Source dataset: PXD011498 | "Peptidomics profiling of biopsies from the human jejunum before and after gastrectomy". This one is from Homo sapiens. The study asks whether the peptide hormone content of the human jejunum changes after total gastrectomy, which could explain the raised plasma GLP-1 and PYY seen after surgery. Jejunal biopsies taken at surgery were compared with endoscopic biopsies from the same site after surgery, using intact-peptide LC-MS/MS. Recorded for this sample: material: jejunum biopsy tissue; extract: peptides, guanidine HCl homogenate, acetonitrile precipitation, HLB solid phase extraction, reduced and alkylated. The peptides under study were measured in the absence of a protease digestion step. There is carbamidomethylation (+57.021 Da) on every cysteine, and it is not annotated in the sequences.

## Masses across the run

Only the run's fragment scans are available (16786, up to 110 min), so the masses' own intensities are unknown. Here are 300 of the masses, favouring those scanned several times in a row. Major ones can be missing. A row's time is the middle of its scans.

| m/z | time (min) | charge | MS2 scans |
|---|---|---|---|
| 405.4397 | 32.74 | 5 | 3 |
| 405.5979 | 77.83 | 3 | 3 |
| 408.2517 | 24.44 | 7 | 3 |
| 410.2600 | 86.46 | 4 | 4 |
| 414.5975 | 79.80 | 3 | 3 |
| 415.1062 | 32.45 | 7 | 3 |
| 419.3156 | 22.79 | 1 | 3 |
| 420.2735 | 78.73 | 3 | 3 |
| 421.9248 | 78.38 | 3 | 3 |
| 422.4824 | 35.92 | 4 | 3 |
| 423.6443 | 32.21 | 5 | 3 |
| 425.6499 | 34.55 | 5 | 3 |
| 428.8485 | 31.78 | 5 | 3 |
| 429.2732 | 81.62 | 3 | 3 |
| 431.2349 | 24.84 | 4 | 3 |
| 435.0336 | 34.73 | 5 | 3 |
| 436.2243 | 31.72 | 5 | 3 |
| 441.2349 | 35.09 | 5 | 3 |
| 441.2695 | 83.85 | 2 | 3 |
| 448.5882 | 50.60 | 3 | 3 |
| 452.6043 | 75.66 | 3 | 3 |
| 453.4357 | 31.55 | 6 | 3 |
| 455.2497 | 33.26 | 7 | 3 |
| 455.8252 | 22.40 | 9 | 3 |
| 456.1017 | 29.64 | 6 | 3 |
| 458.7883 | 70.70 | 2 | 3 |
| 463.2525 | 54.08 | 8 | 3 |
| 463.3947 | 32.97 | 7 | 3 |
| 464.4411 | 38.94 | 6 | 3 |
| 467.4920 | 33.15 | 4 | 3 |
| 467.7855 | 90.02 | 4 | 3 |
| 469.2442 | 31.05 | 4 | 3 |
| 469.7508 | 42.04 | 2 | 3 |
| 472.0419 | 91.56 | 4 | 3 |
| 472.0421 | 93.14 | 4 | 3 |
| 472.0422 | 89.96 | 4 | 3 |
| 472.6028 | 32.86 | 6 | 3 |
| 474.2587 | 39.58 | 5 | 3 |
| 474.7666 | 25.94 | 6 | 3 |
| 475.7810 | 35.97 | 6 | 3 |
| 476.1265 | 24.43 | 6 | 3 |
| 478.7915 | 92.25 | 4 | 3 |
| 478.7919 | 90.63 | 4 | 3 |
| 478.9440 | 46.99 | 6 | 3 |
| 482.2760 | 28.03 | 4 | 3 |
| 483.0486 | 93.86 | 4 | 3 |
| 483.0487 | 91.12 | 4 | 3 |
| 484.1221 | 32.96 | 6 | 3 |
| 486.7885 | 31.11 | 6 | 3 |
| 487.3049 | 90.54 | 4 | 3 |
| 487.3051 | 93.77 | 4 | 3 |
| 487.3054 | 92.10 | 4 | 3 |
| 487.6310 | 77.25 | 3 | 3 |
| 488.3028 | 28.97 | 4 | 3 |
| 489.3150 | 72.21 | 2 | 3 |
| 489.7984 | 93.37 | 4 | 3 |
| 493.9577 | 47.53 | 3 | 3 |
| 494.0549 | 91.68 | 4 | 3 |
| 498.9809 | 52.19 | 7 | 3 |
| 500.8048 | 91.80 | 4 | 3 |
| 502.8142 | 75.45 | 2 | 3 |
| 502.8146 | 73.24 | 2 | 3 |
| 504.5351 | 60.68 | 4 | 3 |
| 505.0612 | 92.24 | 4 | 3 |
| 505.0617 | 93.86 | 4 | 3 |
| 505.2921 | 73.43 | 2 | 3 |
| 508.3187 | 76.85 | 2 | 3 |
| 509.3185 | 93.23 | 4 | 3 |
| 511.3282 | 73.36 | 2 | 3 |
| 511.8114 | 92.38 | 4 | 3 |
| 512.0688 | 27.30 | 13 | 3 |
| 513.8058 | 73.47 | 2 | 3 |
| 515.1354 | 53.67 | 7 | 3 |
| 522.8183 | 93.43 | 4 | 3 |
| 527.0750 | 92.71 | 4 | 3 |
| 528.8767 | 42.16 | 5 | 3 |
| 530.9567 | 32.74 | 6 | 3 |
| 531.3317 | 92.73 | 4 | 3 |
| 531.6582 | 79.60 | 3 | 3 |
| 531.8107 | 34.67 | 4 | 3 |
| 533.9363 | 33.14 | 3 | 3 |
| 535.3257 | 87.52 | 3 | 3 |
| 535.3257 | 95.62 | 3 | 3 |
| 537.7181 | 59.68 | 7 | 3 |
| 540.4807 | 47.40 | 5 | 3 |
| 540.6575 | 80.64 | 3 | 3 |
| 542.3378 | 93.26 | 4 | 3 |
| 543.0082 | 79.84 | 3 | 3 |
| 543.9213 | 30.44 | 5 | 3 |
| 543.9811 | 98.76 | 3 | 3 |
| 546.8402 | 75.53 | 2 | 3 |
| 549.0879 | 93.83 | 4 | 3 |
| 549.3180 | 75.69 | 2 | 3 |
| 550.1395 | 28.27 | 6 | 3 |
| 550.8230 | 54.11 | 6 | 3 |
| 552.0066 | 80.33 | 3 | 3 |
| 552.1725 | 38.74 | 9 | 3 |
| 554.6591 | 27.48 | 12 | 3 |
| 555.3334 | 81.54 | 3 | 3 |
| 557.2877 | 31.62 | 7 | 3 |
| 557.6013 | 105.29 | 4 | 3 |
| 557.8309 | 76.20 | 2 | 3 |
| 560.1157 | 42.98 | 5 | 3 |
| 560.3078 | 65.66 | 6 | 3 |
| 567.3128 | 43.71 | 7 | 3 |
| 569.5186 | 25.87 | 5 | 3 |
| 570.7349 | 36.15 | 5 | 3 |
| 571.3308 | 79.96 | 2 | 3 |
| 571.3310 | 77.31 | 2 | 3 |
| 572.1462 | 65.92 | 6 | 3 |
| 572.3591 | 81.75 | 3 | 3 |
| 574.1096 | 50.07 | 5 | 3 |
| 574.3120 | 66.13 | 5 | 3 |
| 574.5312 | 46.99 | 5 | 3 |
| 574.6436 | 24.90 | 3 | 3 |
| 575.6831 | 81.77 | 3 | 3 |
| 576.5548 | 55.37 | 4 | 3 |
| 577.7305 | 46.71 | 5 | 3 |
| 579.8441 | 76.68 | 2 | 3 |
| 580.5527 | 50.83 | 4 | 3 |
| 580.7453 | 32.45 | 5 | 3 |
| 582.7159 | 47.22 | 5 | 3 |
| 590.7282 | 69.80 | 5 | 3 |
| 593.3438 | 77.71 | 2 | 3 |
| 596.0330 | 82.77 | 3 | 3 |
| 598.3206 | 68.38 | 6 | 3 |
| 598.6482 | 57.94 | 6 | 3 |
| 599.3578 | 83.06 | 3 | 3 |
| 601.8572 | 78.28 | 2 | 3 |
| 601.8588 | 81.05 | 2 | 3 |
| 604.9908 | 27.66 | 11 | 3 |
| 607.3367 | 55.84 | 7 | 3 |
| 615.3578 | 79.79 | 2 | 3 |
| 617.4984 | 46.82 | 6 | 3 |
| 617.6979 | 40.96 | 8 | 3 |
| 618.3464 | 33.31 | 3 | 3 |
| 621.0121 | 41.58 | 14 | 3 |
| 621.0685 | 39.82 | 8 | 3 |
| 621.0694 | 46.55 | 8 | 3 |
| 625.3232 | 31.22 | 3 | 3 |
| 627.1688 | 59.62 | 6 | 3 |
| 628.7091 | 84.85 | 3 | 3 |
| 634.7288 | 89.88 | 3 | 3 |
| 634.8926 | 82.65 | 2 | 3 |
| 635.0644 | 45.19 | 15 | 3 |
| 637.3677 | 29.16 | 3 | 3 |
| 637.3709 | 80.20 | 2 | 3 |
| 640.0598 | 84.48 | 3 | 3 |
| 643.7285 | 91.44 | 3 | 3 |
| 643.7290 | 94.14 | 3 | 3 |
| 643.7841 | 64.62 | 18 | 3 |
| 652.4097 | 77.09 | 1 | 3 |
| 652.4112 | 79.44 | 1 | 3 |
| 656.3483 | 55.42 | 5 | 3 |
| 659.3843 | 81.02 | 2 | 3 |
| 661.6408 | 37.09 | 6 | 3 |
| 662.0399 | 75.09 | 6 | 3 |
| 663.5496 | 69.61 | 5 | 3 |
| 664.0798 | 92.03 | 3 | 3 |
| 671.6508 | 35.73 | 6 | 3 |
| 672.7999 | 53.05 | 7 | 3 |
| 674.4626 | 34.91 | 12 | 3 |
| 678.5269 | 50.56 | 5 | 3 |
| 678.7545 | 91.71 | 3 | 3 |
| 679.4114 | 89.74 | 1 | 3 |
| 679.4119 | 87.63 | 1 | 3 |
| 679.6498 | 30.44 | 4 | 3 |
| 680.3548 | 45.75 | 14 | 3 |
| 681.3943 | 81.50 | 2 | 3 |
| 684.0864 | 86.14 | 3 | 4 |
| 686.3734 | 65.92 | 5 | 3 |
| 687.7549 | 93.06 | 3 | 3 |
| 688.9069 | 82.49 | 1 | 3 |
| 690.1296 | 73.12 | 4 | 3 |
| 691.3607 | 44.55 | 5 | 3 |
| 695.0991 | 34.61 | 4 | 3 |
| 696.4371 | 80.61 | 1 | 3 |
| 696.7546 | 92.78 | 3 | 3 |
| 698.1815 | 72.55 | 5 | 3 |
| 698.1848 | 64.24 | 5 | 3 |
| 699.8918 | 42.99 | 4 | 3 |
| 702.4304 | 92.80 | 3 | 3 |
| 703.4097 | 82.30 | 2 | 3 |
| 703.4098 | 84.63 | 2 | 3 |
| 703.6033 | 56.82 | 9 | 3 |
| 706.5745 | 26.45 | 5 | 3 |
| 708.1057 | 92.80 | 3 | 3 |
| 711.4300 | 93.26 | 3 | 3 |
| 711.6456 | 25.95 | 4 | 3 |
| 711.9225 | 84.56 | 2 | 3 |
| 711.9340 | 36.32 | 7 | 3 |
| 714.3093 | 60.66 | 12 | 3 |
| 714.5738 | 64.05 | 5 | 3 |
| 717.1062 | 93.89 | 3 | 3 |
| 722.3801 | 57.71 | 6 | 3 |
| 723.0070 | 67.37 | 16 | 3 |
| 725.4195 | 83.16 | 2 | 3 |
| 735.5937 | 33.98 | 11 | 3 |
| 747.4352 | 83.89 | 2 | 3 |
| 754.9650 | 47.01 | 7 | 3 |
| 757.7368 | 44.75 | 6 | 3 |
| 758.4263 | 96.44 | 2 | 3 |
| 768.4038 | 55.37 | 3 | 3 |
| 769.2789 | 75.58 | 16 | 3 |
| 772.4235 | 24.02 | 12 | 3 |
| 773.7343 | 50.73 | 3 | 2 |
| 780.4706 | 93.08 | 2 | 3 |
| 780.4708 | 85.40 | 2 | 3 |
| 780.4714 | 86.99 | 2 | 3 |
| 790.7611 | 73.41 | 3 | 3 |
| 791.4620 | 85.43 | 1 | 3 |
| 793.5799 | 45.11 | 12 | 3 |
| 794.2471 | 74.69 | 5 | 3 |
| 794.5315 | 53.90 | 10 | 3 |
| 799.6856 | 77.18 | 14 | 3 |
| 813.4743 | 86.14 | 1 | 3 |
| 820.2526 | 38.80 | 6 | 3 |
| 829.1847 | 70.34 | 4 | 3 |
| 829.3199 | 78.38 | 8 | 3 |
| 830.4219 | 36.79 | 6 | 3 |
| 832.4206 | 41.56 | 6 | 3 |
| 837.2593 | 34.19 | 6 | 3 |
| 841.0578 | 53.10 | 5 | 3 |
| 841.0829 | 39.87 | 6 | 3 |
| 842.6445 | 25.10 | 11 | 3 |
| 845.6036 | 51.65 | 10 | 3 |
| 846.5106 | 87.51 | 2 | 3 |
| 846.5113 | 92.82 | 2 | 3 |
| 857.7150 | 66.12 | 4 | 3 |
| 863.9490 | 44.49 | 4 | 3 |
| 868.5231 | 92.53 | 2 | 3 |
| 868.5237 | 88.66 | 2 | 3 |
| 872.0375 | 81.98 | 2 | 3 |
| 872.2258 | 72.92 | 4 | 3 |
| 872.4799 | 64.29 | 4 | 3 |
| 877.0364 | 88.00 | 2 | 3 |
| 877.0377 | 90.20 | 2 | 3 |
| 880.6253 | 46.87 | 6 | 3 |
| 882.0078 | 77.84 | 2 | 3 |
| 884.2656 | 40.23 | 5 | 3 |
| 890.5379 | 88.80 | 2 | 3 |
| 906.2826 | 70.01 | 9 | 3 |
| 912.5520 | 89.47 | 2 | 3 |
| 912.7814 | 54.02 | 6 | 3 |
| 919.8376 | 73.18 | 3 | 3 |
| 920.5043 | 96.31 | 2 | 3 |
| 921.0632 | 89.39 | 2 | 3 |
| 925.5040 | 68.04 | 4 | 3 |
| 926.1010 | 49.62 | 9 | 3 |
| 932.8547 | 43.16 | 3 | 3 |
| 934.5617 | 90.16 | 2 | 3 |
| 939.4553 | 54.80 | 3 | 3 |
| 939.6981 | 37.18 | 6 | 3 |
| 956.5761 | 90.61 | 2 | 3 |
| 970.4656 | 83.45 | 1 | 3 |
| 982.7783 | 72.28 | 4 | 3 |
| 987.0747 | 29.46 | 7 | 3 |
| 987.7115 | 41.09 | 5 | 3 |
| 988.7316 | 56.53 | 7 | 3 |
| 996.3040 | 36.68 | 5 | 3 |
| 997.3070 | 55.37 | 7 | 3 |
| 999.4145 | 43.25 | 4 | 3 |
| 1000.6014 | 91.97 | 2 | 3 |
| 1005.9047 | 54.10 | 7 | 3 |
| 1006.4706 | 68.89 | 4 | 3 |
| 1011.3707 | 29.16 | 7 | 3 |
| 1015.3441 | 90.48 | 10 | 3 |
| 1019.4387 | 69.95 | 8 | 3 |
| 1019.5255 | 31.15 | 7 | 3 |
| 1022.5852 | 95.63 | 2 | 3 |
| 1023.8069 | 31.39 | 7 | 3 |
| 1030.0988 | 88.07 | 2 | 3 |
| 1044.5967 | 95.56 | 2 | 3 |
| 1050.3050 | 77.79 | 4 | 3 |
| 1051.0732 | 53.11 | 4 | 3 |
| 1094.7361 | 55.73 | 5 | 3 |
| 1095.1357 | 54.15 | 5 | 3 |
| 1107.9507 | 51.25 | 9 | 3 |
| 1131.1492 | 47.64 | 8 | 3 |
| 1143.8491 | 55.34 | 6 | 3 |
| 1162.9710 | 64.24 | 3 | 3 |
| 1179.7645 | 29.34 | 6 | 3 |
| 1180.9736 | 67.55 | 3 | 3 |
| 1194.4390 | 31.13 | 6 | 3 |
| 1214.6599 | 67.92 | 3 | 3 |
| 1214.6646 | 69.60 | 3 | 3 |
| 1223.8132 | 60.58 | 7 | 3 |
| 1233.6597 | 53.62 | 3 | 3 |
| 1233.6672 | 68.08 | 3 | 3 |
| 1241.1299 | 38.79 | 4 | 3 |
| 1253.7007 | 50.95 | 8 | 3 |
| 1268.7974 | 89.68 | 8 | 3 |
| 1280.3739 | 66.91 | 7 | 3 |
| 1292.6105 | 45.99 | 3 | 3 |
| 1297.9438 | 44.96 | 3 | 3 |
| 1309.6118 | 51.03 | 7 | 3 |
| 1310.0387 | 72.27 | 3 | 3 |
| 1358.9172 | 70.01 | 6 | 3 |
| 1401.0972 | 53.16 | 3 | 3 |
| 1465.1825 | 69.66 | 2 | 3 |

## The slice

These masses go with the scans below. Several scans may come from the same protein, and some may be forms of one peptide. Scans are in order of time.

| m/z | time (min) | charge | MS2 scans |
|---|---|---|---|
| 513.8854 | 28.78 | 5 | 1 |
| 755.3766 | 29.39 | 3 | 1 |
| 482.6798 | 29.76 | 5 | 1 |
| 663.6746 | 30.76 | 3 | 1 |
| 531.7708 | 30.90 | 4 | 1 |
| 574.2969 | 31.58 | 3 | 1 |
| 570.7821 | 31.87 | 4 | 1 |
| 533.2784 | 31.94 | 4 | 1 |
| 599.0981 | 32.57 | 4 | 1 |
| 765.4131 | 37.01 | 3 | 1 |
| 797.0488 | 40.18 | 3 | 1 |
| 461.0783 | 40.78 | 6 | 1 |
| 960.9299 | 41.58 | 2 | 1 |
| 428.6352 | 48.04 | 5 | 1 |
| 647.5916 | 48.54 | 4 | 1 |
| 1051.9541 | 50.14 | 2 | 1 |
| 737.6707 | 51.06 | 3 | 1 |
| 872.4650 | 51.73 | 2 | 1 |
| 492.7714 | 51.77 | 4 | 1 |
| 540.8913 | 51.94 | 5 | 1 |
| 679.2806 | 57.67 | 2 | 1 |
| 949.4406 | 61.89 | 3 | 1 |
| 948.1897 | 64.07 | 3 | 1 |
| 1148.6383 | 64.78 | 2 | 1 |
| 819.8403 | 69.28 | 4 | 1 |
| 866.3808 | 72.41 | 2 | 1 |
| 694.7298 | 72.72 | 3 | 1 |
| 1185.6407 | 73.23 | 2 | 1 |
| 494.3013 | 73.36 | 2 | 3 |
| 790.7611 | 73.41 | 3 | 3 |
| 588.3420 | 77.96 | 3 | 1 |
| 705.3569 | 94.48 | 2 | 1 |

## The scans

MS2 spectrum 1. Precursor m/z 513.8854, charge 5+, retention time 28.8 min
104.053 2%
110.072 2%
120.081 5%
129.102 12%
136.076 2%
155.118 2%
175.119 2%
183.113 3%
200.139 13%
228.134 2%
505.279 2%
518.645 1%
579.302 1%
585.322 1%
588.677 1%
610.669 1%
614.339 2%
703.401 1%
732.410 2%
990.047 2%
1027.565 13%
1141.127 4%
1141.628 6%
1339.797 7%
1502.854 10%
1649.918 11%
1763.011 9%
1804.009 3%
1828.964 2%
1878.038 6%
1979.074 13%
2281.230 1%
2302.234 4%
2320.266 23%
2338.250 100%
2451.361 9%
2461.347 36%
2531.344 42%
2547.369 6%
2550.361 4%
Possible peptides:
* NLGSSKTDLFYERKKYGFKKR | 0.99
Ions assigned: y19 at 2338.250 | y19-18 at 2320.266 | a2 at 200.139 | y15 at 1979.074 | y12 at 1649.918 | y11 at 1502.854 | y13 at 1763.011 | y20 at 2451.361 | y10 at 1339.797 | y18^2+ M+1 at 1141.628 | y14 at 1878.038 | Imm-F at 120.081 | y18^2+ at 1141.127 | b2 at 228.134 | Imm-Y at 136.076 | y1 at 175.119 | y15^2+ at 990.047 | y18 at 2281.230

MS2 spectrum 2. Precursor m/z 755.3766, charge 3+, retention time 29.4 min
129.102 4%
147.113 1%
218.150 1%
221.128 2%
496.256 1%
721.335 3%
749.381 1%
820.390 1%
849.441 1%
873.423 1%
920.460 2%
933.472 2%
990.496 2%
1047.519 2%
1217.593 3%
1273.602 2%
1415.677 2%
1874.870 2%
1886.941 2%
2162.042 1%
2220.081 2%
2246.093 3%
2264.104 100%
Possible peptides:
* TFESRAQLGGPEAAKSDETAAK | 0.99
Ions assigned: prec at 2264.104 | y1-18 at 129.102 | y7 at 721.335 | y12 at 1217.593 | b10 at 1047.519 | b9 at 990.496 | b12 at 1273.602 | a2 at 221.128 | y19 at 1886.941 | b14 at 1415.677 | y9 at 920.460 | b18 at 1874.870 | b8 at 933.472 | y1 at 147.113 | b7 at 820.390 | prec-18^3+ at 749.381 | y8 at 849.441 | b17^2+ at 873.423 | y10^2+ at 496.256 | y2 at 218.150

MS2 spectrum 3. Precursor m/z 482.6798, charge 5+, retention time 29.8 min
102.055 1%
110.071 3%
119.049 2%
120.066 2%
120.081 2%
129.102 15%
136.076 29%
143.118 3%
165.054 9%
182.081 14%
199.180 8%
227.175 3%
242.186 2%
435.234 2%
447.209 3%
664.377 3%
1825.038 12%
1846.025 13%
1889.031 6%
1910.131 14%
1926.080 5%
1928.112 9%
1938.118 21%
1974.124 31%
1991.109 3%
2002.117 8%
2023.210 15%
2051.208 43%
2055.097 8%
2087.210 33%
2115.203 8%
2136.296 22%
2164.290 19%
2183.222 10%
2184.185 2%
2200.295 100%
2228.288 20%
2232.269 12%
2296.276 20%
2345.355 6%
Possible peptides:
* ILKNFEKLKKPRGETKGM(ox)IY | 0.85
* something unlisted | 0.15
Ions assigned: a19 at 2200.295 | b18-64 at 2051.208 | a18 at 2087.210 | Imm-Y at 136.076 | y19 at 2296.276 | b19 at 2228.288 | b19-64 at 2164.290 | y1 at 182.081 | y19-64 at 2232.269 | a2 at 199.180 | y17 at 2055.097 | b18 at 2115.203 | y17-64 at 1991.109 | b2 at 227.175 | Imm-F at 120.081 | Imm-E at 102.055

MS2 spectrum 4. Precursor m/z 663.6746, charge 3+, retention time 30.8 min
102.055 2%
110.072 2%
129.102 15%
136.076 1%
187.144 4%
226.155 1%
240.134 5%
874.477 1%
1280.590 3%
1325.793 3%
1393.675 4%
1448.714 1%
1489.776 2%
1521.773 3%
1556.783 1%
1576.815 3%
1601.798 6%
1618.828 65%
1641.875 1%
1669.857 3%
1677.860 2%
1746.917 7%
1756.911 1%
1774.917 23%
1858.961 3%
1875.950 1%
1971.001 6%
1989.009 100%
Possible peptides:
* (ac)-AEKPKLHYFNARGRME | 0.90
Ions assigned: prec at 1989.009 | y13 at 1618.828 | y14 at 1746.917 | y13-17 at 1601.798 | y11 at 1393.675 | y10 at 1280.590 | y12 at 1521.773 | Imm-H at 110.072 | Imm-E at 102.055 | Imm-Y at 136.076 | y15 at 1875.950

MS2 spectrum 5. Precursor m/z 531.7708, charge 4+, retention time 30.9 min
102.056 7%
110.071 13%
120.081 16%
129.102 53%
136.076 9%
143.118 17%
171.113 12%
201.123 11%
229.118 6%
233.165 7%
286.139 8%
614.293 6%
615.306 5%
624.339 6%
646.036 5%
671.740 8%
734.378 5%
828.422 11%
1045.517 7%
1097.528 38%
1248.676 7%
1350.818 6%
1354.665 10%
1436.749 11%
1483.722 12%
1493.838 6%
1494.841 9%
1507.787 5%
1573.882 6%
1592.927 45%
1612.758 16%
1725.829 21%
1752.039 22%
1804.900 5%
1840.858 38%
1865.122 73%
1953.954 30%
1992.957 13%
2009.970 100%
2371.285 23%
Possible peptides:
* LGLDLEEKEPGDHERAKST | 0.90
Ions assigned: y16 at 1840.858 | y10 at 1097.528 | y17 at 1953.954 | y15 at 1725.829 | a2 at 143.118 | y14 at 1612.758 | Imm-H at 110.071 | y18-18 at 1992.957 | y13 at 1483.722 | b2 at 171.113 | y7 at 828.422 | y12 at 1354.665 | internal GLD at 286.139 | y1-18 at 102.056 | y16^3+ at 614.293

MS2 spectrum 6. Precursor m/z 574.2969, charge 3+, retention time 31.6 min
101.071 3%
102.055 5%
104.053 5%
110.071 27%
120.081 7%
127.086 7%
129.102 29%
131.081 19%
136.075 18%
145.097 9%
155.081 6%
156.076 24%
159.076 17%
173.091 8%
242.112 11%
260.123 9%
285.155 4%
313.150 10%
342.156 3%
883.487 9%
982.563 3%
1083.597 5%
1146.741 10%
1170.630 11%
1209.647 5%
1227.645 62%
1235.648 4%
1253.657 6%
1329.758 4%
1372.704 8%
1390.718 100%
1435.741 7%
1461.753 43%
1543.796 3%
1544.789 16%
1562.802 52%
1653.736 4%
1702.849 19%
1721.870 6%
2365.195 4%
Possible peptides:
* SATAYGSTVSKRVAWH | 0.99
Ions assigned: y12 at 1390.718 | y11 at 1227.645 | y14 at 1562.802 | y13 at 1461.753 | Imm-H at 110.071 | y1 at 156.076 | a2 at 131.081 | Imm-Y at 136.075 | b2 at 159.076 | y14-18 at 1544.789 | b3-18 at 242.112 | y10 at 1170.630 | b4-18 at 313.150 | internal AT-28 at 145.097 | b3 at 260.123 | y7 at 883.487 | internal AT at 173.091 | y12-18 at 1372.704 | internal AT-18 at 155.081 | y9 at 1083.597 | y11-18 at 1209.647 | y8 at 982.563 | y2 at 342.156

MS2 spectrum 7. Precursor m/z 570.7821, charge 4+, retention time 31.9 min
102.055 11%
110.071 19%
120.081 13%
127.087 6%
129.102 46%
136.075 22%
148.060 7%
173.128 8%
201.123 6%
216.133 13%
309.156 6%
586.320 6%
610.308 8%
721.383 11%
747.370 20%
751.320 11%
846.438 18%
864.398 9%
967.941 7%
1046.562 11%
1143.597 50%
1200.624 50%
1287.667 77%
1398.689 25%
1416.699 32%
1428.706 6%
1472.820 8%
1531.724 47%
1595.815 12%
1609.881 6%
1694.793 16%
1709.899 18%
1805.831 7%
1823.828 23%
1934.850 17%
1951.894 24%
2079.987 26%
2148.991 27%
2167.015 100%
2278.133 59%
Possible peptides:
* ISKQEYDESGPSIVHRKCF | 0.99
Ions assigned: y18 at 2167.015 | y11 at 1287.667 | y10 at 1200.624 | y9 at 1143.597 | y13 at 1531.724 | y12 at 1416.699 | y18-18 at 2148.991 | y17 at 2079.987 | y12-18 at 1398.689 | y16 at 1951.894 | y15 at 1823.828 | Imm-Y at 136.075 | y5 at 747.370 | Imm-H at 110.071 | y6 at 846.438 | y16-17 at 1934.850 | y14 at 1694.793 | internal SK at 216.133 | Imm-F at 120.081 | y8 at 1046.562 | Imm-E at 102.055 | b7 at 864.398 | a2 at 173.128 | y4 at 610.308 | y15-18 at 1805.831 | y16-17^2+ at 967.941 | b2 at 201.123 | b5 at 586.320

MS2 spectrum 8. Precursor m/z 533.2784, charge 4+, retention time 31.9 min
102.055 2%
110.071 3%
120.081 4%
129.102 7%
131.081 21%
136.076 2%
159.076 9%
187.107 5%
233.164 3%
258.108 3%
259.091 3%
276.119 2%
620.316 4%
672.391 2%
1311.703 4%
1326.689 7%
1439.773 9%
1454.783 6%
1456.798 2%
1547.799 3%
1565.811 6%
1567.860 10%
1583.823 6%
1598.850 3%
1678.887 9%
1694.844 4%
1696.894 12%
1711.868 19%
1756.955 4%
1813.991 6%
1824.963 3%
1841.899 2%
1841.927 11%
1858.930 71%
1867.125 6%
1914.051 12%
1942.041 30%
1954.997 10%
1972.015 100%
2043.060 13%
Possible peptides:
* SAIFGGARPREEVVQKEQE | 0.90
Ions assigned: y17 at 1972.015 | y16 at 1858.930 | a2 at 131.081 | y15 at 1711.868 | y18 at 2043.060 | y17-17 at 1954.997 | b2 at 159.076 | Imm-F at 120.081 | y15-17 at 1694.844 | y16^3+ at 620.316 | y2-18 at 258.108 | y2-17 at 259.091 | Imm-E at 102.055 | y2 at 276.119

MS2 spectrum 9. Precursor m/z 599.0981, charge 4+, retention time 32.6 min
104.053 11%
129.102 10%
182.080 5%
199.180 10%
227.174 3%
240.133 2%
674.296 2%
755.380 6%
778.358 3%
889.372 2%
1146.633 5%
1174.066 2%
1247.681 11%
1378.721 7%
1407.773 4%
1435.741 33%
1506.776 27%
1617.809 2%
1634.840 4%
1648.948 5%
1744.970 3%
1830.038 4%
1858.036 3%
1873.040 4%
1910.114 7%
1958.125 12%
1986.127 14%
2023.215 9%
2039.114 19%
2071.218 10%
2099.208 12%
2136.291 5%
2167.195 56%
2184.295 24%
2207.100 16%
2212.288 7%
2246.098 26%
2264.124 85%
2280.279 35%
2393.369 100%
Against scan 3, this peptide measures about 16.00 Da lighter. The peaks in common include scan 3's b2 and y1. Shifted by that mass: scan 3's b18 to 2099.208, b19 to 2212.288, y17 to 2039.114, y19 to 2280.279.
Possible peptides:
* ILKNFEKLKKPRGETKGMIY | 0.90
Ions assigned: prec at 2393.369 | y18 at 2167.195 | y19 at 2280.279 | a19 at 2184.295 | y17 at 2039.114 | b18 at 2099.208 | Imm-M at 104.053 | a2 at 199.180 | a18 at 2071.218 | b19 at 2212.288 | y14 at 1648.948 | y1 at 182.080 | y12 at 1407.773 | b2 at 227.174

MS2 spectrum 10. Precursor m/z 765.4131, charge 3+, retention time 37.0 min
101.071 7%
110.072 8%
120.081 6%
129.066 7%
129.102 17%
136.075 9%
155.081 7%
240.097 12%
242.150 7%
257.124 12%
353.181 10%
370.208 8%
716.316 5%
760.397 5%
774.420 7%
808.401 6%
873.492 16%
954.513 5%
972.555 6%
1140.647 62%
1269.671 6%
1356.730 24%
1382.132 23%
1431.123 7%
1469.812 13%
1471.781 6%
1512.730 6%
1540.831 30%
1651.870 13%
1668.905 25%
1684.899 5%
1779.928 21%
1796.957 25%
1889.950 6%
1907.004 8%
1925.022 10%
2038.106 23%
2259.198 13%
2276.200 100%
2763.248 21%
Possible peptides:
* QQLQQQALSEPAVVQKRASGQ | 0.99
Ions assigned: y11 at 1140.647 | y15 at 1540.831 | y16 at 1668.905 | y17 at 1796.957 | y13 at 1356.730 | y19 at 2038.106 | y17-17 at 1779.928 | y8 at 873.492 | y14 at 1469.812 | y16-17 at 1651.870 | b2 at 257.124 | b2-17 at 240.097 | y18 at 1925.022 | b3-17 at 353.181 | y18-18 at 1907.004 | b3 at 370.208 | y7 at 774.420 | y1-18 at 129.066 | a1 at 101.071 | internal QL at 242.150 | b7-17 at 808.401 | y9 at 972.555

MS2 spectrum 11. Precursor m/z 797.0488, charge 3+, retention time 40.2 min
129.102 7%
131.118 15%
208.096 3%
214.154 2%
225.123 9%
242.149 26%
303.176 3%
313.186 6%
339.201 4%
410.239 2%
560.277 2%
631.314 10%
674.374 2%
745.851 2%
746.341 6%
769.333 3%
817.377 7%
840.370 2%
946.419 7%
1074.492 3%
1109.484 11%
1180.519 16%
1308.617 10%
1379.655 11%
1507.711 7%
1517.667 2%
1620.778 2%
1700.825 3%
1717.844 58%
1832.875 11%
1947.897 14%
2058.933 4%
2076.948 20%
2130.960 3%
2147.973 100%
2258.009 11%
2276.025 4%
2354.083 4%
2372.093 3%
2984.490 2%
Possible peptides:
* LQAEDDPLQAKAYEADAQEQR | 0.99
Ions assigned: y19 at 2147.973 | y15 at 1717.844 | b2 at 242.149 | y18 at 2076.948 | y10 at 1180.519 | y17 at 1947.897 | y16 at 1832.875 | y12 at 1379.655 | y9 at 1109.484 | y20-18 at 2258.009 | y11 at 1308.617 | y5 at 631.314 | b2-17 at 225.123 | y7 at 817.377 | y13 at 1507.711 | y8 at 946.419 | b3 at 313.186 | y6 at 746.341 | y18-18 at 2058.933 | internal PLQ at 339.201 | y20 at 2276.025 | y15-17 at 1700.825 | y19-17 at 2130.960 | y2 at 303.176 | y19^2+ at 1074.492 | b7 at 769.333 | y14 at 1620.778 | y4 at 560.277 | y13-17^2+ at 745.851 | a2 at 214.154 | internal PLQA at 410.239

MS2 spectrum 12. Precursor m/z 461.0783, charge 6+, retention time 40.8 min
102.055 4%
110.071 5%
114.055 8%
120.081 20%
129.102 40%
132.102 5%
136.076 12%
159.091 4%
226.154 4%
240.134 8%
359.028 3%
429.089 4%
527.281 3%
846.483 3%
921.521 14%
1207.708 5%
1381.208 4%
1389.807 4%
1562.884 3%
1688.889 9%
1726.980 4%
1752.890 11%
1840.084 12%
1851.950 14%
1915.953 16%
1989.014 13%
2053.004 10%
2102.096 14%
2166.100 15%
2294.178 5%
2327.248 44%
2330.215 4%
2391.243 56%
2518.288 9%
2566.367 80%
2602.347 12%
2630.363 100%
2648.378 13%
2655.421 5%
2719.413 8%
Relative to scan 4, the neutral mass is about 772.42 Da heavier. Shifted by that mass: scan 4's y10 to 2053.004 (y16 here), y11 to 2166.100 (y17 here), y12 to 2294.178 (y18 here), y13 to 2391.243 (y19 here), y15 to 2648.378 (y21 here).
Possible peptides:
* (ac)-AEKPKLHYFNARGRM(ox)ESTRWLL | 0.85
* something unlisted | 0.15
Ions assigned: y19 at 2391.243 | y19-64 at 2327.248 | Imm-F at 120.081 | y15 at 1915.953 | y17 at 2166.100 | y15-64 at 1851.950 | y17-64 at 2102.096 | y21 at 2648.378 | y16-64 at 1989.014 | Imm-Y at 136.076 | y14 at 1752.890 | y16 at 2053.004 | y14-64 at 1688.889 | b1 at 114.055 | y18 at 2294.178 | Imm-H at 110.071 | y1 at 132.102 | Imm-W at 159.091 | internal KP at 226.154 | prec^2+ at 1381.208 | Imm-E at 102.055 | b7 at 846.483

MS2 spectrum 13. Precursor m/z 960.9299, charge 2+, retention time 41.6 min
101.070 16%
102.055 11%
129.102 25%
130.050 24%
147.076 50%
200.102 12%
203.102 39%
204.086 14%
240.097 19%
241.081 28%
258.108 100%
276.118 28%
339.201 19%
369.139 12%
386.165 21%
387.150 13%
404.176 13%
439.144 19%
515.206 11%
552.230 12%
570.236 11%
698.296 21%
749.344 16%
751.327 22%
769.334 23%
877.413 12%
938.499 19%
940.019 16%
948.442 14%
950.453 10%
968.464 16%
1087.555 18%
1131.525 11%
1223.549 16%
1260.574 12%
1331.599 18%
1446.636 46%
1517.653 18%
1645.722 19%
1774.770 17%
Possible peptides:
* EDDPLQAKAYEADAQEQ | 0.99
Ions assigned: y2-18 at 258.108 | y1 at 147.076 | b13 at 1446.636 | y2 at 276.118 | y1-17 at 130.050 | b7 at 769.334 | b7-18 at 751.327 | y3-18 at 386.165 | b6 at 698.296 | internal PLQ at 339.201 | b4-18 at 439.144 | b15 at 1645.722 | b12 at 1331.599 | b16 at 1774.770 | Imm-Q at 101.070 | y11 at 1223.549 | b9 at 968.464 | y3 at 404.176 | y3-17 at 387.150 | internal QA at 200.102 | b5-18 at 552.230 | b11 at 1260.574 | a1 at 102.055 | b10 at 1131.525 | b5 at 570.236 | b9-18 at 950.453

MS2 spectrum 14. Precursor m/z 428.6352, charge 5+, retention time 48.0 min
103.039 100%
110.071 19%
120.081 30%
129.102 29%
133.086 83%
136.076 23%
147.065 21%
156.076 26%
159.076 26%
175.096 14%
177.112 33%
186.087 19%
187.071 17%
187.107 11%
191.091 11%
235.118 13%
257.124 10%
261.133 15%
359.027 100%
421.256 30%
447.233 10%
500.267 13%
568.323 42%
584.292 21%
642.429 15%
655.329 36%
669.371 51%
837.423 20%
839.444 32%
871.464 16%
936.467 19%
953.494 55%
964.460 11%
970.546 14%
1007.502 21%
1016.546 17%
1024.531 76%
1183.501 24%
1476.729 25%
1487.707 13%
Possible peptides:
* QAAYQKVVAGVANALAHKYH | 0.90
Ions assigned: y9 at 1024.531 | y8 at 953.494 | y5 at 655.329 | y7 at 839.444 | y1 at 156.076 | Imm-Y at 136.076 | y9-17 at 1007.502 | y4 at 584.292 | Imm-H at 110.071 | y8-17 at 936.467 | b10 at 1016.546 | b8-17 at 871.464 | b10-17^2+ at 500.267 | y3 at 447.233 | internal ANA at 257.124

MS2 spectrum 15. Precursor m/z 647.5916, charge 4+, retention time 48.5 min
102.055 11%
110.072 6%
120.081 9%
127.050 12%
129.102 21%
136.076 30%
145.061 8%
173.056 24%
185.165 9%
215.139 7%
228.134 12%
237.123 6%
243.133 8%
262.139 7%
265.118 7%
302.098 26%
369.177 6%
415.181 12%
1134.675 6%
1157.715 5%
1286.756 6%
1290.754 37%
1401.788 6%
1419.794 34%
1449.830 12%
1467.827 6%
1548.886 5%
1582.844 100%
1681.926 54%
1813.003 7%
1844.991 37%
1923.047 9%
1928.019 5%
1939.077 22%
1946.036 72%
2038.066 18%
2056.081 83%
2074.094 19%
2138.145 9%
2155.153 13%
Possible peptides:
* GDELVQTYVYEGVEAKRIFKKD | 0.99
Ions assigned: y13 at 1582.844 | y17-18 at 2056.081 | y16 at 1946.036 | y14 at 1681.926 | y15 at 1844.991 | y11 at 1290.754 | y12 at 1419.794 | Imm-Y at 136.076 | b3 at 302.098 | b2 at 173.056 | y17 at 2074.094 | y18-18 at 2155.153 | b4 at 415.181 | internal VQ at 228.134 | Imm-E at 102.055 | Imm-F at 120.081 | a2 at 145.061 | internal EL at 243.133 | internal EL-28 at 215.139 | internal TY at 265.118 | y2 at 262.139 | y12-18 at 1401.788 | internal TY-28 at 237.123 | y16-18 at 1928.019

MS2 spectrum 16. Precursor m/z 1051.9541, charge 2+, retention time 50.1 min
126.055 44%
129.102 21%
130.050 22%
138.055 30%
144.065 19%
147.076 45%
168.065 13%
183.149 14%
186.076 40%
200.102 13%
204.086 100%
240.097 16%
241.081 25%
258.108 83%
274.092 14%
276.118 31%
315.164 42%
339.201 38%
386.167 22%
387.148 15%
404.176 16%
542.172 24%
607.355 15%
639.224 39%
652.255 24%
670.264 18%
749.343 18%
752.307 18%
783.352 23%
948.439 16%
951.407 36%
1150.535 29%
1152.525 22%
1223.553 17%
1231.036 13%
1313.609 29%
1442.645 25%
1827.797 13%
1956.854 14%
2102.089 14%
Relative to scan 13, the neutral mass is about 182.05 Da heavier. Recurring here: scan 13's y1, y2, y3 and y11. Shifted by that mass: scan 13's b9 to 1150.535 (b11 here), b11 to 1442.645 (b13 here), b15 to 1827.797 (b17 here), b16 to 1956.854 (b18 here).
Possible peptides:
* (pyro)-QAEDDPLQAKAYEADAQEQ | 0.90
Ions assigned: y2-18 at 258.108 | y1 at 147.076 | b6 at 639.224 | internal PLQ at 339.201 | b9 at 951.407 | y2 at 276.118 | b12 at 1313.609 | b11 at 1150.535 | b13 at 1442.645 | b5 at 542.172 | y1-17 at 130.050 | y3-18 at 386.167 | y10 at 1152.525 | b7 at 752.307 | y11 at 1223.553 | y3 at 404.176 | y3-17 at 387.148 | b18 at 1956.854 | internal QA at 200.102 | b17 at 1827.797

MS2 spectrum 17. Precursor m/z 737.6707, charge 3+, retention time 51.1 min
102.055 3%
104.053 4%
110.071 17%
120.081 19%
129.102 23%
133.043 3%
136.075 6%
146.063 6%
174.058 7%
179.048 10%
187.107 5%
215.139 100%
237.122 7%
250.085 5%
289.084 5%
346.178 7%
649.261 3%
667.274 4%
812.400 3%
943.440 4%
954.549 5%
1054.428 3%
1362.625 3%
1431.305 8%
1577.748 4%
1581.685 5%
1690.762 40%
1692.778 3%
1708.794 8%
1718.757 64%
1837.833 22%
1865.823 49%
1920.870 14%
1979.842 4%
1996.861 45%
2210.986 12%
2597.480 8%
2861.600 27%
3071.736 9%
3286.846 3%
Possible peptides:
* (ac)-MDSKYQCVKLNDGHFMPV | 0.90
Ions assigned: y2 at 215.139 | b14 at 1718.757 | b15 at 1865.823 | b16 at 1996.861 | y14-17 at 1690.762 | a15 at 1837.833 | Imm-F at 120.081 | Imm-H at 110.071 | prec at 2210.986 | y3 at 346.178 | b1 at 174.058 | Imm-Y at 136.075 | a1 at 146.063 | b13 at 1581.685 | b2 at 289.084 | b5 at 667.274 | Imm-M at 104.053 | b16-17 at 1979.842 | Imm-C(cam) at 133.043 | b5-18 at 649.261 | b8 at 1054.428

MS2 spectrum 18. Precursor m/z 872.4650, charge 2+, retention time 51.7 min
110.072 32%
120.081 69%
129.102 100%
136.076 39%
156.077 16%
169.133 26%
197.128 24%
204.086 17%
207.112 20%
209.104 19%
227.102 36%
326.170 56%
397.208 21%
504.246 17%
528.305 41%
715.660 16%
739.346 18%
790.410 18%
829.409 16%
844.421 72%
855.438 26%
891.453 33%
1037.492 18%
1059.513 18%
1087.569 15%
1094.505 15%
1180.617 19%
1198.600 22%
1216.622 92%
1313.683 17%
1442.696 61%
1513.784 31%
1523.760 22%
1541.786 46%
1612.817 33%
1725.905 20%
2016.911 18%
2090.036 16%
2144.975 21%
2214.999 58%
Possible peptides:
* (ac)-AFKDTGKTPVEPEVAI | 0.95
Ions assigned: b11 at 1216.622 | Imm-F at 120.081 | b13 at 1442.696 | internal PVE at 326.170 | b14 at 1541.786 | y5 at 528.305 | b15 at 1612.817 | b8 at 891.453 | a14 at 1513.784 | b11-18 at 1198.600 | b14-18 at 1523.760 | internal PEVA at 397.208 | b7 at 790.410 | b12 at 1313.683 | b4 at 504.246 | b10 at 1087.569

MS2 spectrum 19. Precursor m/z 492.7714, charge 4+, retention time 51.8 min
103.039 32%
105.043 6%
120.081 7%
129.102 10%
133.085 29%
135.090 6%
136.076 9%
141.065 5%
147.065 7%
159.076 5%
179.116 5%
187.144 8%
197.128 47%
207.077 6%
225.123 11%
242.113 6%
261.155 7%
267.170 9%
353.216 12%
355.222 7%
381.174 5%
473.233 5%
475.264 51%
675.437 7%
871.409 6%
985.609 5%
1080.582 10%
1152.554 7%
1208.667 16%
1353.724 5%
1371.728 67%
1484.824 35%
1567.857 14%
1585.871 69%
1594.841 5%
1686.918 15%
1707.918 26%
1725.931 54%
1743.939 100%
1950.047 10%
Possible peptides:
* (pyro)-QLGTTIYKEFEKRKML | 0.99
Ions assigned: y14 at 1743.939 | y12 at 1585.871 | y10 at 1371.728 | y14-18 at 1725.931 | a2 at 197.128 | y11 at 1484.824 | y9 at 1208.667 | y13 at 1686.918 | y12-18 at 1567.857 | b2 at 225.123 | y8 at 1080.582 | Imm-Y at 136.076 | Imm-F at 120.081 | y5 at 675.437 | internal GT at 159.076 | internal GT-18 at 141.065 | y10-18 at 1353.724

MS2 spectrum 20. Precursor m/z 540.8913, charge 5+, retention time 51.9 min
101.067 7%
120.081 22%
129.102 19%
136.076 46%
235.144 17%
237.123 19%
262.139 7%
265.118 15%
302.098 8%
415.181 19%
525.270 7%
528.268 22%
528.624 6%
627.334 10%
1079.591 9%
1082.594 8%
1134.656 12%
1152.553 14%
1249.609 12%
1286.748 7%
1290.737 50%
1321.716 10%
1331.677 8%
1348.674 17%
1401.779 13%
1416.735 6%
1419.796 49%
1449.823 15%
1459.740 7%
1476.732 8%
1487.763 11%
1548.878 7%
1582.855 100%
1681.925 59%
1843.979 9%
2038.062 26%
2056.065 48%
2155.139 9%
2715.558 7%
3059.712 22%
Compared with scan 15, this peptide measures about 113.08 Da heavier. Recurring here: scan 15's y2, y12, y13 and y14. Moved by the same mass: scan 15's b3 to 415.181 (b4 here), b4 to 528.268 (b5 here).
Possible peptides:
* IGDELVQTYVYEGVEAKRIFKKD | 0.90
Ions assigned: y13 at 1582.855 | y14 at 1681.925 | y12 at 1419.796 | y17-18 at 2056.065 | Imm-Y at 136.076 | Imm-F at 120.081 | b5 at 528.268 | b4 at 415.181 | internal TY-28 at 237.123 | internal TY at 265.118 | y12-18 at 1401.779 | y9 at 1134.656 | b6 at 627.334 | y18-18 at 2155.139 | internal GDE at 302.098 | y2 at 262.139

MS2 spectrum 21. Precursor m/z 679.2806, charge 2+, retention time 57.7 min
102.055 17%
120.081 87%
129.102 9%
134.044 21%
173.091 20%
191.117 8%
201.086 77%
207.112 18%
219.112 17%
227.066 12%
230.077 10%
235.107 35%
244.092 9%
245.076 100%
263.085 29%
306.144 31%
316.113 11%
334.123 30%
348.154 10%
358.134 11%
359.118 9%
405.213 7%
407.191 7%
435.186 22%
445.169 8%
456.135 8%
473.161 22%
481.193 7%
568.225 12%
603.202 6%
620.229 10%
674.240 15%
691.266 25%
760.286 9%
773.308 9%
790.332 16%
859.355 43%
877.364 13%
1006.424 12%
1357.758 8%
Possible peptides:
* NDQDFAVSFAED | 0.99
Ions assigned: y2-18 at 245.076 | Imm-F at 120.081 | internal AE at 201.086 | b8-18 at 859.355 | internal SF at 235.107 | internal SFA at 306.144 | y3 at 334.123 | y2 at 263.085 | b6 at 691.266 | internal SFAE at 435.186 | b4 at 473.161 | y1 at 134.044 | internal AE-28 at 173.091 | internal SF-28 at 207.112 | internal FA at 219.112 | Imm-E at 102.055 | b7 at 790.332 | b6-17 at 674.240 | b8 at 877.364 | b9-18 at 1006.424 | y5 at 568.225 | y3-18 at 316.113 | b3 at 358.134 | b5 at 620.229 | b2 at 230.077 | internal FAE at 348.154 | internal DQ at 244.092 | b7-17 at 773.308 | internal DQD at 359.118 | b4-17 at 456.135 | a4 at 445.169 | internal FA-28 at 191.117 | internal FAVS at 405.213 | y4 at 481.193 | b5-17 at 603.202

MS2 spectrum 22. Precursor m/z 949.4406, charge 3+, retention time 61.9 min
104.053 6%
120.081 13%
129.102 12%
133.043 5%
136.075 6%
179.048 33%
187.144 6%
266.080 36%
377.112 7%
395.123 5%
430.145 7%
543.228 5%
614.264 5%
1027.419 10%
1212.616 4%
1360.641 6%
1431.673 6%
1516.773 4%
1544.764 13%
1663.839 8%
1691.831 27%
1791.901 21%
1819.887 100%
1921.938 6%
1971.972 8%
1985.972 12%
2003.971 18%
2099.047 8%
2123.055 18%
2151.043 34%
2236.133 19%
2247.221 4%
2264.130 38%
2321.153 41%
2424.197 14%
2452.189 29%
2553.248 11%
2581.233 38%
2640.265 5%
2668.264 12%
Possible peptides:
* TIGNERFRCPEALFQPSFLGMESC | 0.99
Ions assigned: b15 at 1819.887 | b20 at 2321.153 | b19 at 2264.130 | b22 at 2581.233 | y2 at 266.080 | b18 at 2151.043 | y1 at 179.048 | b21 at 2452.189 | b14 at 1691.831 | a15 at 1791.901 | a19 at 2236.133 | b17 at 2003.971 | a18 at 2123.055 | a21 at 2424.197 | b13 at 1544.764 | Imm-F at 120.081 | b23 at 2668.264 | b17-18 at 1985.972 | a22 at 2553.248 | y9 at 1027.419 | a14 at 1663.839 | y3-18 at 377.112 | Imm-M at 104.053 | b12 at 1431.673 | a2 at 187.144 | b11 at 1360.641 | Imm-C(cam) at 133.043 | a23 at 2640.265 | y3 at 395.123 | a13 at 1516.773

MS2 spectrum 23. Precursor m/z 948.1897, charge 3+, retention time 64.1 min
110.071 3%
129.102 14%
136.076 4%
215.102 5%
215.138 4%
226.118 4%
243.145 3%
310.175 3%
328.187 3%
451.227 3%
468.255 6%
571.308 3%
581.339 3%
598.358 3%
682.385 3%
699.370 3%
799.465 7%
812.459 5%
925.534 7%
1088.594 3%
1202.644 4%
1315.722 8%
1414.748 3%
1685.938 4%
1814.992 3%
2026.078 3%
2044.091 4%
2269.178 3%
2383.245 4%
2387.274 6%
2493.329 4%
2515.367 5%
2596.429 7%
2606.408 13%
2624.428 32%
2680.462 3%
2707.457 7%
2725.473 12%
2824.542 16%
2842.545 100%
Possible peptides:
* (ac)-ATLKDQLIYNLLKEEQTPQNKITV | 0.99
Ions assigned: prec at 2842.545 | b22 at 2624.428 | b22-18 at 2606.408 | b23 at 2725.473 | b11 at 1315.722 | y7 at 799.465 | a22 at 2596.429 | b23-18 at 2707.457 | b8 at 925.534 | internal PQNK at 468.255 | y20 at 2387.274 | y21 at 2515.367 | b7 at 812.459 | b2 at 215.102 | b10 at 1202.644 | Imm-Y at 136.076 | b20 at 2383.245 | internal TL at 215.138 | b14 at 1685.938 | internal PQ at 226.118 | b17 at 2044.091 | b21-18 at 2493.329 | b9 at 1088.594 | b3-18 at 310.175 | b6 at 699.370 | internal PQNKIT at 682.385 | internal PQNKI at 581.339 | b15 at 1814.992 | b17-18 at 2026.078 | internal NK at 243.145 | b19 at 2269.178 | b5 at 571.308 | b3 at 328.187 | y12 at 1414.748

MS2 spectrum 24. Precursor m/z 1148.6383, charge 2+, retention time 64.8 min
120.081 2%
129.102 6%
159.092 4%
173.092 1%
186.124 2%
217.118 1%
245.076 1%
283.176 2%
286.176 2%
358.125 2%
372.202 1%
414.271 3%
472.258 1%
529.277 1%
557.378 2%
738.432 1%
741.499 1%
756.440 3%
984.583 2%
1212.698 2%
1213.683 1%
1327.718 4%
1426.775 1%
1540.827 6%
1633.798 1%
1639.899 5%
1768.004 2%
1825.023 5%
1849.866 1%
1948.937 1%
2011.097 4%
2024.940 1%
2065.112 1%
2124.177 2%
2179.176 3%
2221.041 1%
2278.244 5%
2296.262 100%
Possible peptides:
* TALWGKVNVDEVGGEALGRLLV | 0.99
Ions assigned: prec at 2296.262 | y15 at 1540.827 | y16 at 1639.899 | y18 at 1825.023 | y19 at 2011.097 | Imm-W at 159.092 | y13 at 1327.718 | b7 at 756.440 | b21 at 2179.176 | y10 at 984.583 | y20 at 2124.177 | b3 at 286.176 | y17 at 1768.004 | y12 at 1212.698 | y5 at 557.378 | b4 at 472.258 | b2 at 173.092 | b5 at 529.277 | internal WGK at 372.202 | y7 at 741.499 | y14 at 1426.775 | b7-18 at 738.432

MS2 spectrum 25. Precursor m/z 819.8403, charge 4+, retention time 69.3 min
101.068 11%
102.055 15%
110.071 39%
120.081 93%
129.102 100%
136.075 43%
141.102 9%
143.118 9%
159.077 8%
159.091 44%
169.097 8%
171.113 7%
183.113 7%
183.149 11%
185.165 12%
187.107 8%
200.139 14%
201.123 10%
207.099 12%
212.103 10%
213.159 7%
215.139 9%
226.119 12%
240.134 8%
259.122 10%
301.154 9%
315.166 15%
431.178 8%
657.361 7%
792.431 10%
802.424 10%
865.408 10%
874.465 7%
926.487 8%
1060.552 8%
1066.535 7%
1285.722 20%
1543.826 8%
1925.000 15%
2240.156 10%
Possible peptides: no confident match

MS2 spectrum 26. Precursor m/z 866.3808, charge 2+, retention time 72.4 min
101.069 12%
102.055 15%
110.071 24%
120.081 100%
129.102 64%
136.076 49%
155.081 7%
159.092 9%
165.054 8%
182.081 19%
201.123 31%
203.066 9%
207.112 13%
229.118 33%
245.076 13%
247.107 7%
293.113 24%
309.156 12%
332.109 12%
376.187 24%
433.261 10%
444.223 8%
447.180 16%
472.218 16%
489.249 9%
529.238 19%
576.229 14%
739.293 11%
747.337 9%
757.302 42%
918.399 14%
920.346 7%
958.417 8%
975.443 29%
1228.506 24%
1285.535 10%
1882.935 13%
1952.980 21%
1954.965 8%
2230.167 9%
Possible peptides:
* DIFAGPPNYPFSDEY | 0.90
Ions assigned: Imm-F at 120.081 | Imm-Y at 136.076 | y6 at 757.302 | b2 at 229.118 | a2 at 201.123 | b9 at 975.443 | b3 at 376.187 | y10 at 1228.506 | y2-18 at 293.113 | y1 at 182.081 | internal PPNY at 472.218 | Imm-E at 102.055 | internal PFSDE at 576.229 | internal DE at 245.076 | internal SDE at 332.109 | internal PPN at 309.156 | y6-18 at 739.293 | y11 at 1285.535 | internal SD at 203.066 | b9-17 at 958.417 | internal GP at 155.081

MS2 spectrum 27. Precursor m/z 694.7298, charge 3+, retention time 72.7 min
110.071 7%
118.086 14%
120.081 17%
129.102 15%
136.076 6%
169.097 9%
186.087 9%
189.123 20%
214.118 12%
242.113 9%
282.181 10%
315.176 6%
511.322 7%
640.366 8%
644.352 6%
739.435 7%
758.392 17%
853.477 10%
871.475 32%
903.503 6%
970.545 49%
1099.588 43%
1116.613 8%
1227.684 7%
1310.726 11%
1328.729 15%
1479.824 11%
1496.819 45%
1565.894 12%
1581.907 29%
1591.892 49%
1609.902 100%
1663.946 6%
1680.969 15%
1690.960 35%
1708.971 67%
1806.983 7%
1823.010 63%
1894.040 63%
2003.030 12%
Possible peptides:
* (ac)-AQFVRNLVEKTPALVNAAV | 0.99
Ions assigned: b14 at 1609.902 | b15 at 1708.971 | b16 at 1823.010 | b17 at 1894.040 | b14-18 at 1591.892 | b8 at 970.545 | b13 at 1496.819 | b9 at 1099.588 | b15-18 at 1690.960 | b7 at 871.475 | a14 at 1581.907 | y2 at 189.123 | b6 at 758.392 | Imm-F at 120.081 | a15 at 1680.969 | b11 at 1328.729 | y1 at 118.086 | a2 at 214.118 | b11-18 at 1310.726 | internal PAL at 282.181 | b2 at 242.113 | internal NA at 186.087 | internal PA at 169.097 | y7-17 at 640.366 | b10 at 1227.684 | b16-17^2+ at 903.503 | b5 at 644.352

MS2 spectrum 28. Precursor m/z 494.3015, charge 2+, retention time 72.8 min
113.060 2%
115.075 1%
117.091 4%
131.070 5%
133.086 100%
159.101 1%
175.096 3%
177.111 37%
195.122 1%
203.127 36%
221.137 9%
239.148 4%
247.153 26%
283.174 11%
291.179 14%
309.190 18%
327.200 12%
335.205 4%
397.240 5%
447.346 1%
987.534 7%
Possible peptides: no confident match

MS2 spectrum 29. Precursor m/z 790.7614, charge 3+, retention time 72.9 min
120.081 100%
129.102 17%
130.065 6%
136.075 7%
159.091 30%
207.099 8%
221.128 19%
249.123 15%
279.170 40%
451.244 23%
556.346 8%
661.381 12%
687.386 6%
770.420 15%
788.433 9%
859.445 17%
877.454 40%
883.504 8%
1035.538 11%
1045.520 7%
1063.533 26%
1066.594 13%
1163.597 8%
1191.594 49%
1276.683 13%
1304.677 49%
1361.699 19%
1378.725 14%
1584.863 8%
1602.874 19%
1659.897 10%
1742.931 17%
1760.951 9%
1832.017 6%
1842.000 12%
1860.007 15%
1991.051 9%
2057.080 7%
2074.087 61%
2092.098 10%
Possible peptides:
* RFFPLESWQIGKIGTVMTFL | 0.99
Ions assigned: Imm-F at 120.081 | b18-18 at 2074.087 | b9 at 1191.594 | b10 at 1304.677 | b7 at 877.454 | y2 at 279.170 | Imm-W at 159.091 | b8 at 1063.533 | b3 at 451.244 | b13 at 1602.874 | internal TF-28 at 221.128 | b11 at 1361.699 | b15-18 at 1742.931 | b7-18 at 859.445 | internal TF at 249.123 | b16 at 1860.007 | a10 at 1276.683 | y10 at 1066.594 | b16-18 at 1842.000 | b5 at 661.381 | a8 at 1035.538 | b18 at 2092.098 | b14 at 1659.897 | b17 at 1991.051 | b15 at 1760.951 | a9 at 1163.597 | b13-18 at 1584.863 | b8-18 at 1045.520 | a16 at 1832.017

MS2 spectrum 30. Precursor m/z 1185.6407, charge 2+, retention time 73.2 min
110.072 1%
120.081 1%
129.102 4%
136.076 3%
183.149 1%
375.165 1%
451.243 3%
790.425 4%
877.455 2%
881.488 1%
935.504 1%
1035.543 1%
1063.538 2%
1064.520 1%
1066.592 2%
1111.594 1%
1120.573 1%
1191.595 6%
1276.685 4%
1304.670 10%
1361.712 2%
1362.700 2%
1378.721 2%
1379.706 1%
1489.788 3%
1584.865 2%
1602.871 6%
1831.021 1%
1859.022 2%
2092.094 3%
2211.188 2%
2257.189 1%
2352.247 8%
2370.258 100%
Same neutral mass as scan 29, in a different charge state and at about the same time. Recurring here: scan 29's b7, b8, b9, b10, b11, b13, b18 and y10.
Possible peptides:
* RFFPLESWQIGKIGTVMTFL | 0.99
Ions assigned: prec at 2370.258 | b10 at 1304.670 | b9 at 1191.595 | b13 at 1602.871 | b6 at 790.425 | a10 at 1276.685 | b18 at 2092.094 | b3 at 451.243 | b12 at 1489.788 | b8 at 1063.538 | b7 at 877.455 | b13-18 at 1584.865 | b11 at 1361.712 | y10 at 1066.592 | Imm-F at 120.081 | y8 at 881.488 | a8 at 1035.543 | b19-17^2+ at 1111.594

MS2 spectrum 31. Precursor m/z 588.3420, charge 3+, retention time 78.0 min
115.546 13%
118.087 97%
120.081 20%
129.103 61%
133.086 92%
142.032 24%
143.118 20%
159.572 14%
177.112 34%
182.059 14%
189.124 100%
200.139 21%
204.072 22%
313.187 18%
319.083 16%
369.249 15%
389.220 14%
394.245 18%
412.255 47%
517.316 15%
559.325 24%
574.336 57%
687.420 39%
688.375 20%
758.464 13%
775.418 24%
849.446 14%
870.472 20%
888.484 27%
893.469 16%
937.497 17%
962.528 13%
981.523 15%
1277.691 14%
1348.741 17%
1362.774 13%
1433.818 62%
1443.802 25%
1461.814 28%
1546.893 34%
Possible peptides:
* (ac)-AAKVFESIGKFGLALAV | 0.99
Ions assigned: y2 at 189.124 | y1 at 118.087 | y14-17 at 1433.818 | b4 at 412.255 | b14 at 1461.814 | b8 at 888.484 | b14-18 at 1443.802 | b5 at 559.325 | internal AK at 200.139 | Imm-F at 120.081 | b8-18 at 870.472 | b4-18 at 394.245 | b3 at 313.187 | internal LALA at 369.249 | b12 at 1277.691 | internal FGLA at 389.220

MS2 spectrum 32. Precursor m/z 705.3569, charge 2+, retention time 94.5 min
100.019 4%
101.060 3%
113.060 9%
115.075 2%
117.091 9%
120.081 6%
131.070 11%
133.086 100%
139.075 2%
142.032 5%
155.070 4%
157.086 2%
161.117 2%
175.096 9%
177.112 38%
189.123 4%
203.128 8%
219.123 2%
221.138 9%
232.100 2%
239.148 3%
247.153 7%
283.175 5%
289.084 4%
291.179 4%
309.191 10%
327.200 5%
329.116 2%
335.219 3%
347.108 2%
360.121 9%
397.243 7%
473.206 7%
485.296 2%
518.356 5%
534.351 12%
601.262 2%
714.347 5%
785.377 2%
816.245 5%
Possible peptides: not identified

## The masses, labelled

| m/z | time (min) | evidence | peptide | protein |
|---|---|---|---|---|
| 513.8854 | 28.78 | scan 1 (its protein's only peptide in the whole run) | NLGSSKTDLFYERKKYGFKKR | PHF5A (rests on one peptide) |
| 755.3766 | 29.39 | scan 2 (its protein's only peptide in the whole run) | TFESRAQLGGPEAAKSDETAAK | HSPB1 (rests on one peptide) |
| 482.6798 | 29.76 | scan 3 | ILKNFEKLKKPRGETKGM(ox)IY | PSME1 |
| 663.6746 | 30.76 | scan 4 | (ac)-AEKPKLHYFNARGRME | GSTA1 |
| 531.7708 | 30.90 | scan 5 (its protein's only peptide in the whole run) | LGLDLEEKEPGDHERAKST | SMIM24 (rests on one peptide) |
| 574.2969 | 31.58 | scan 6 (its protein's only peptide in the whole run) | SATAYGSTVSKRVAWH | APOB (rests on one peptide) |
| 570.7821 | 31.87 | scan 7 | ISKQEYDESGPSIVHRKCF | ACTB (or a close relative) |
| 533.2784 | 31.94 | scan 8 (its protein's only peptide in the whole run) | SAIFGGARPREEVVQKEQE | EIF4H (rests on one peptide) |
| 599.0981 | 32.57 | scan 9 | ILKNFEKLKKPRGETKGMIY | PSME1 |
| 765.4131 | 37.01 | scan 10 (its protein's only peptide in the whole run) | QQLQQQALSEPAVVQKRASGQ | MRPL28 (rests on one peptide) |
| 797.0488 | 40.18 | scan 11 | LQAEDDPLQAKAYEADAQEQR | DEFA6 |
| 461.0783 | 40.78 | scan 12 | (ac)-AEKPKLHYFNARGRM(ox)ESTRWLL | GSTA1 |
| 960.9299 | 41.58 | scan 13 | EDDPLQAKAYEADAQEQ | DEFA6 |
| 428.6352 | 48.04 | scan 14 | QAAYQKVVAGVANALAHKYH | HBB (or a close relative) |
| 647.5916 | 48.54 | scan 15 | GDELVQTYVYEGVEAKRIFKKD | FABP2 |
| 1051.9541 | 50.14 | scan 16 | (pyro)-QAEDDPLQAKAYEADAQEQ | DEFA6 |
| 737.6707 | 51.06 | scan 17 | (ac)-MDSKYQCVKLNDGHFMPV | AKR1C1 (or a close relative) |
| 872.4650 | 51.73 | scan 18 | (ac)-AFKDTGKTPVEPEVAI | RPS20 |
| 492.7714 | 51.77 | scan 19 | (pyro)-QLGTTIYKEFEKRKML | SUCLG1 |
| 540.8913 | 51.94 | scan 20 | IGDELVQTYVYEGVEAKRIFKKD | FABP2 |
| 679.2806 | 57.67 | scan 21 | NDQDFAVSFAED | DEFA6 |
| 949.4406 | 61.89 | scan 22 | TIGNERFRCPEALFQPSFLGMESC | ACTB (or a close relative) |
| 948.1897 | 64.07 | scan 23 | (ac)-ATLKDQLIYNLLKEEQTPQNKITV | LDHA |
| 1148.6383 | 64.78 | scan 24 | TALWGKVNVDEVGGEALGRLLV | HBB (or a close relative) |
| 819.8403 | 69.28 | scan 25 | unknown | - |
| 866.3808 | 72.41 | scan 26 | DIFAGPPNYPFSDEY | AKR1C1 (or a close relative) |
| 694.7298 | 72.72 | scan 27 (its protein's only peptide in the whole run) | (ac)-AQFVRNLVEKTPALVNAAV | ATP5MG (rests on one peptide) |
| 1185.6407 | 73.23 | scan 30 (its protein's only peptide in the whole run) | RFFPLESWQIGKIGTVMTFL | DDT (rests on one peptide) |
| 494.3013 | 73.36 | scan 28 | unknown | - |
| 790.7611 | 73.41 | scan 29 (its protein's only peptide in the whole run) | RFFPLESWQIGKIGTVMTFL | DDT (rests on one peptide) |
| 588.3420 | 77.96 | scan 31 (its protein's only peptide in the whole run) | (ac)-AAKVFESIGKFGLALAV | PHB1 (rests on one peptide) |
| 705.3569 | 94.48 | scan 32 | unknown | - |

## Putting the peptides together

- Scans 4 and 12: 2 peptides of Glutathione S-transferase A1 (GSTA1, P08263). These scans cover residues 2-23 of its 222 residues.
- Scans 7 and 22: 2 peptides of Actin, cytoplasmic 1 (ACTB, P60709). These scans cover residues 249-272 and 357-375 of its 375 residues. Each could also come from a close relative.
- Scans 11, 13, 16 and 21: 4 peptides of Defensin-6 (DEFA6, Q01524). These scans cover residues 22-42 and 45-56 of its 100 residues.
- Scans 14 and 24: 2 peptides of Hemoglobin subunit beta (HBB, P68871). These scans cover residues 13-34 and 128-147 of its 147 residues. 1 of the peptides could also come from a close relative.
- Scans 15 and 20: 2 peptides of Fatty acid-binding protein, intestinal (FABP2, P12104). These scans cover residues 110-132 of its 132 residues.
- Scans 17 and 26: 2 peptides of Aldo-keto reductase family 1 member C1 (AKR1C1, Q04828). These scans cover residues 1-18 and 309-323 of its 323 residues. Each could also come from a close relative.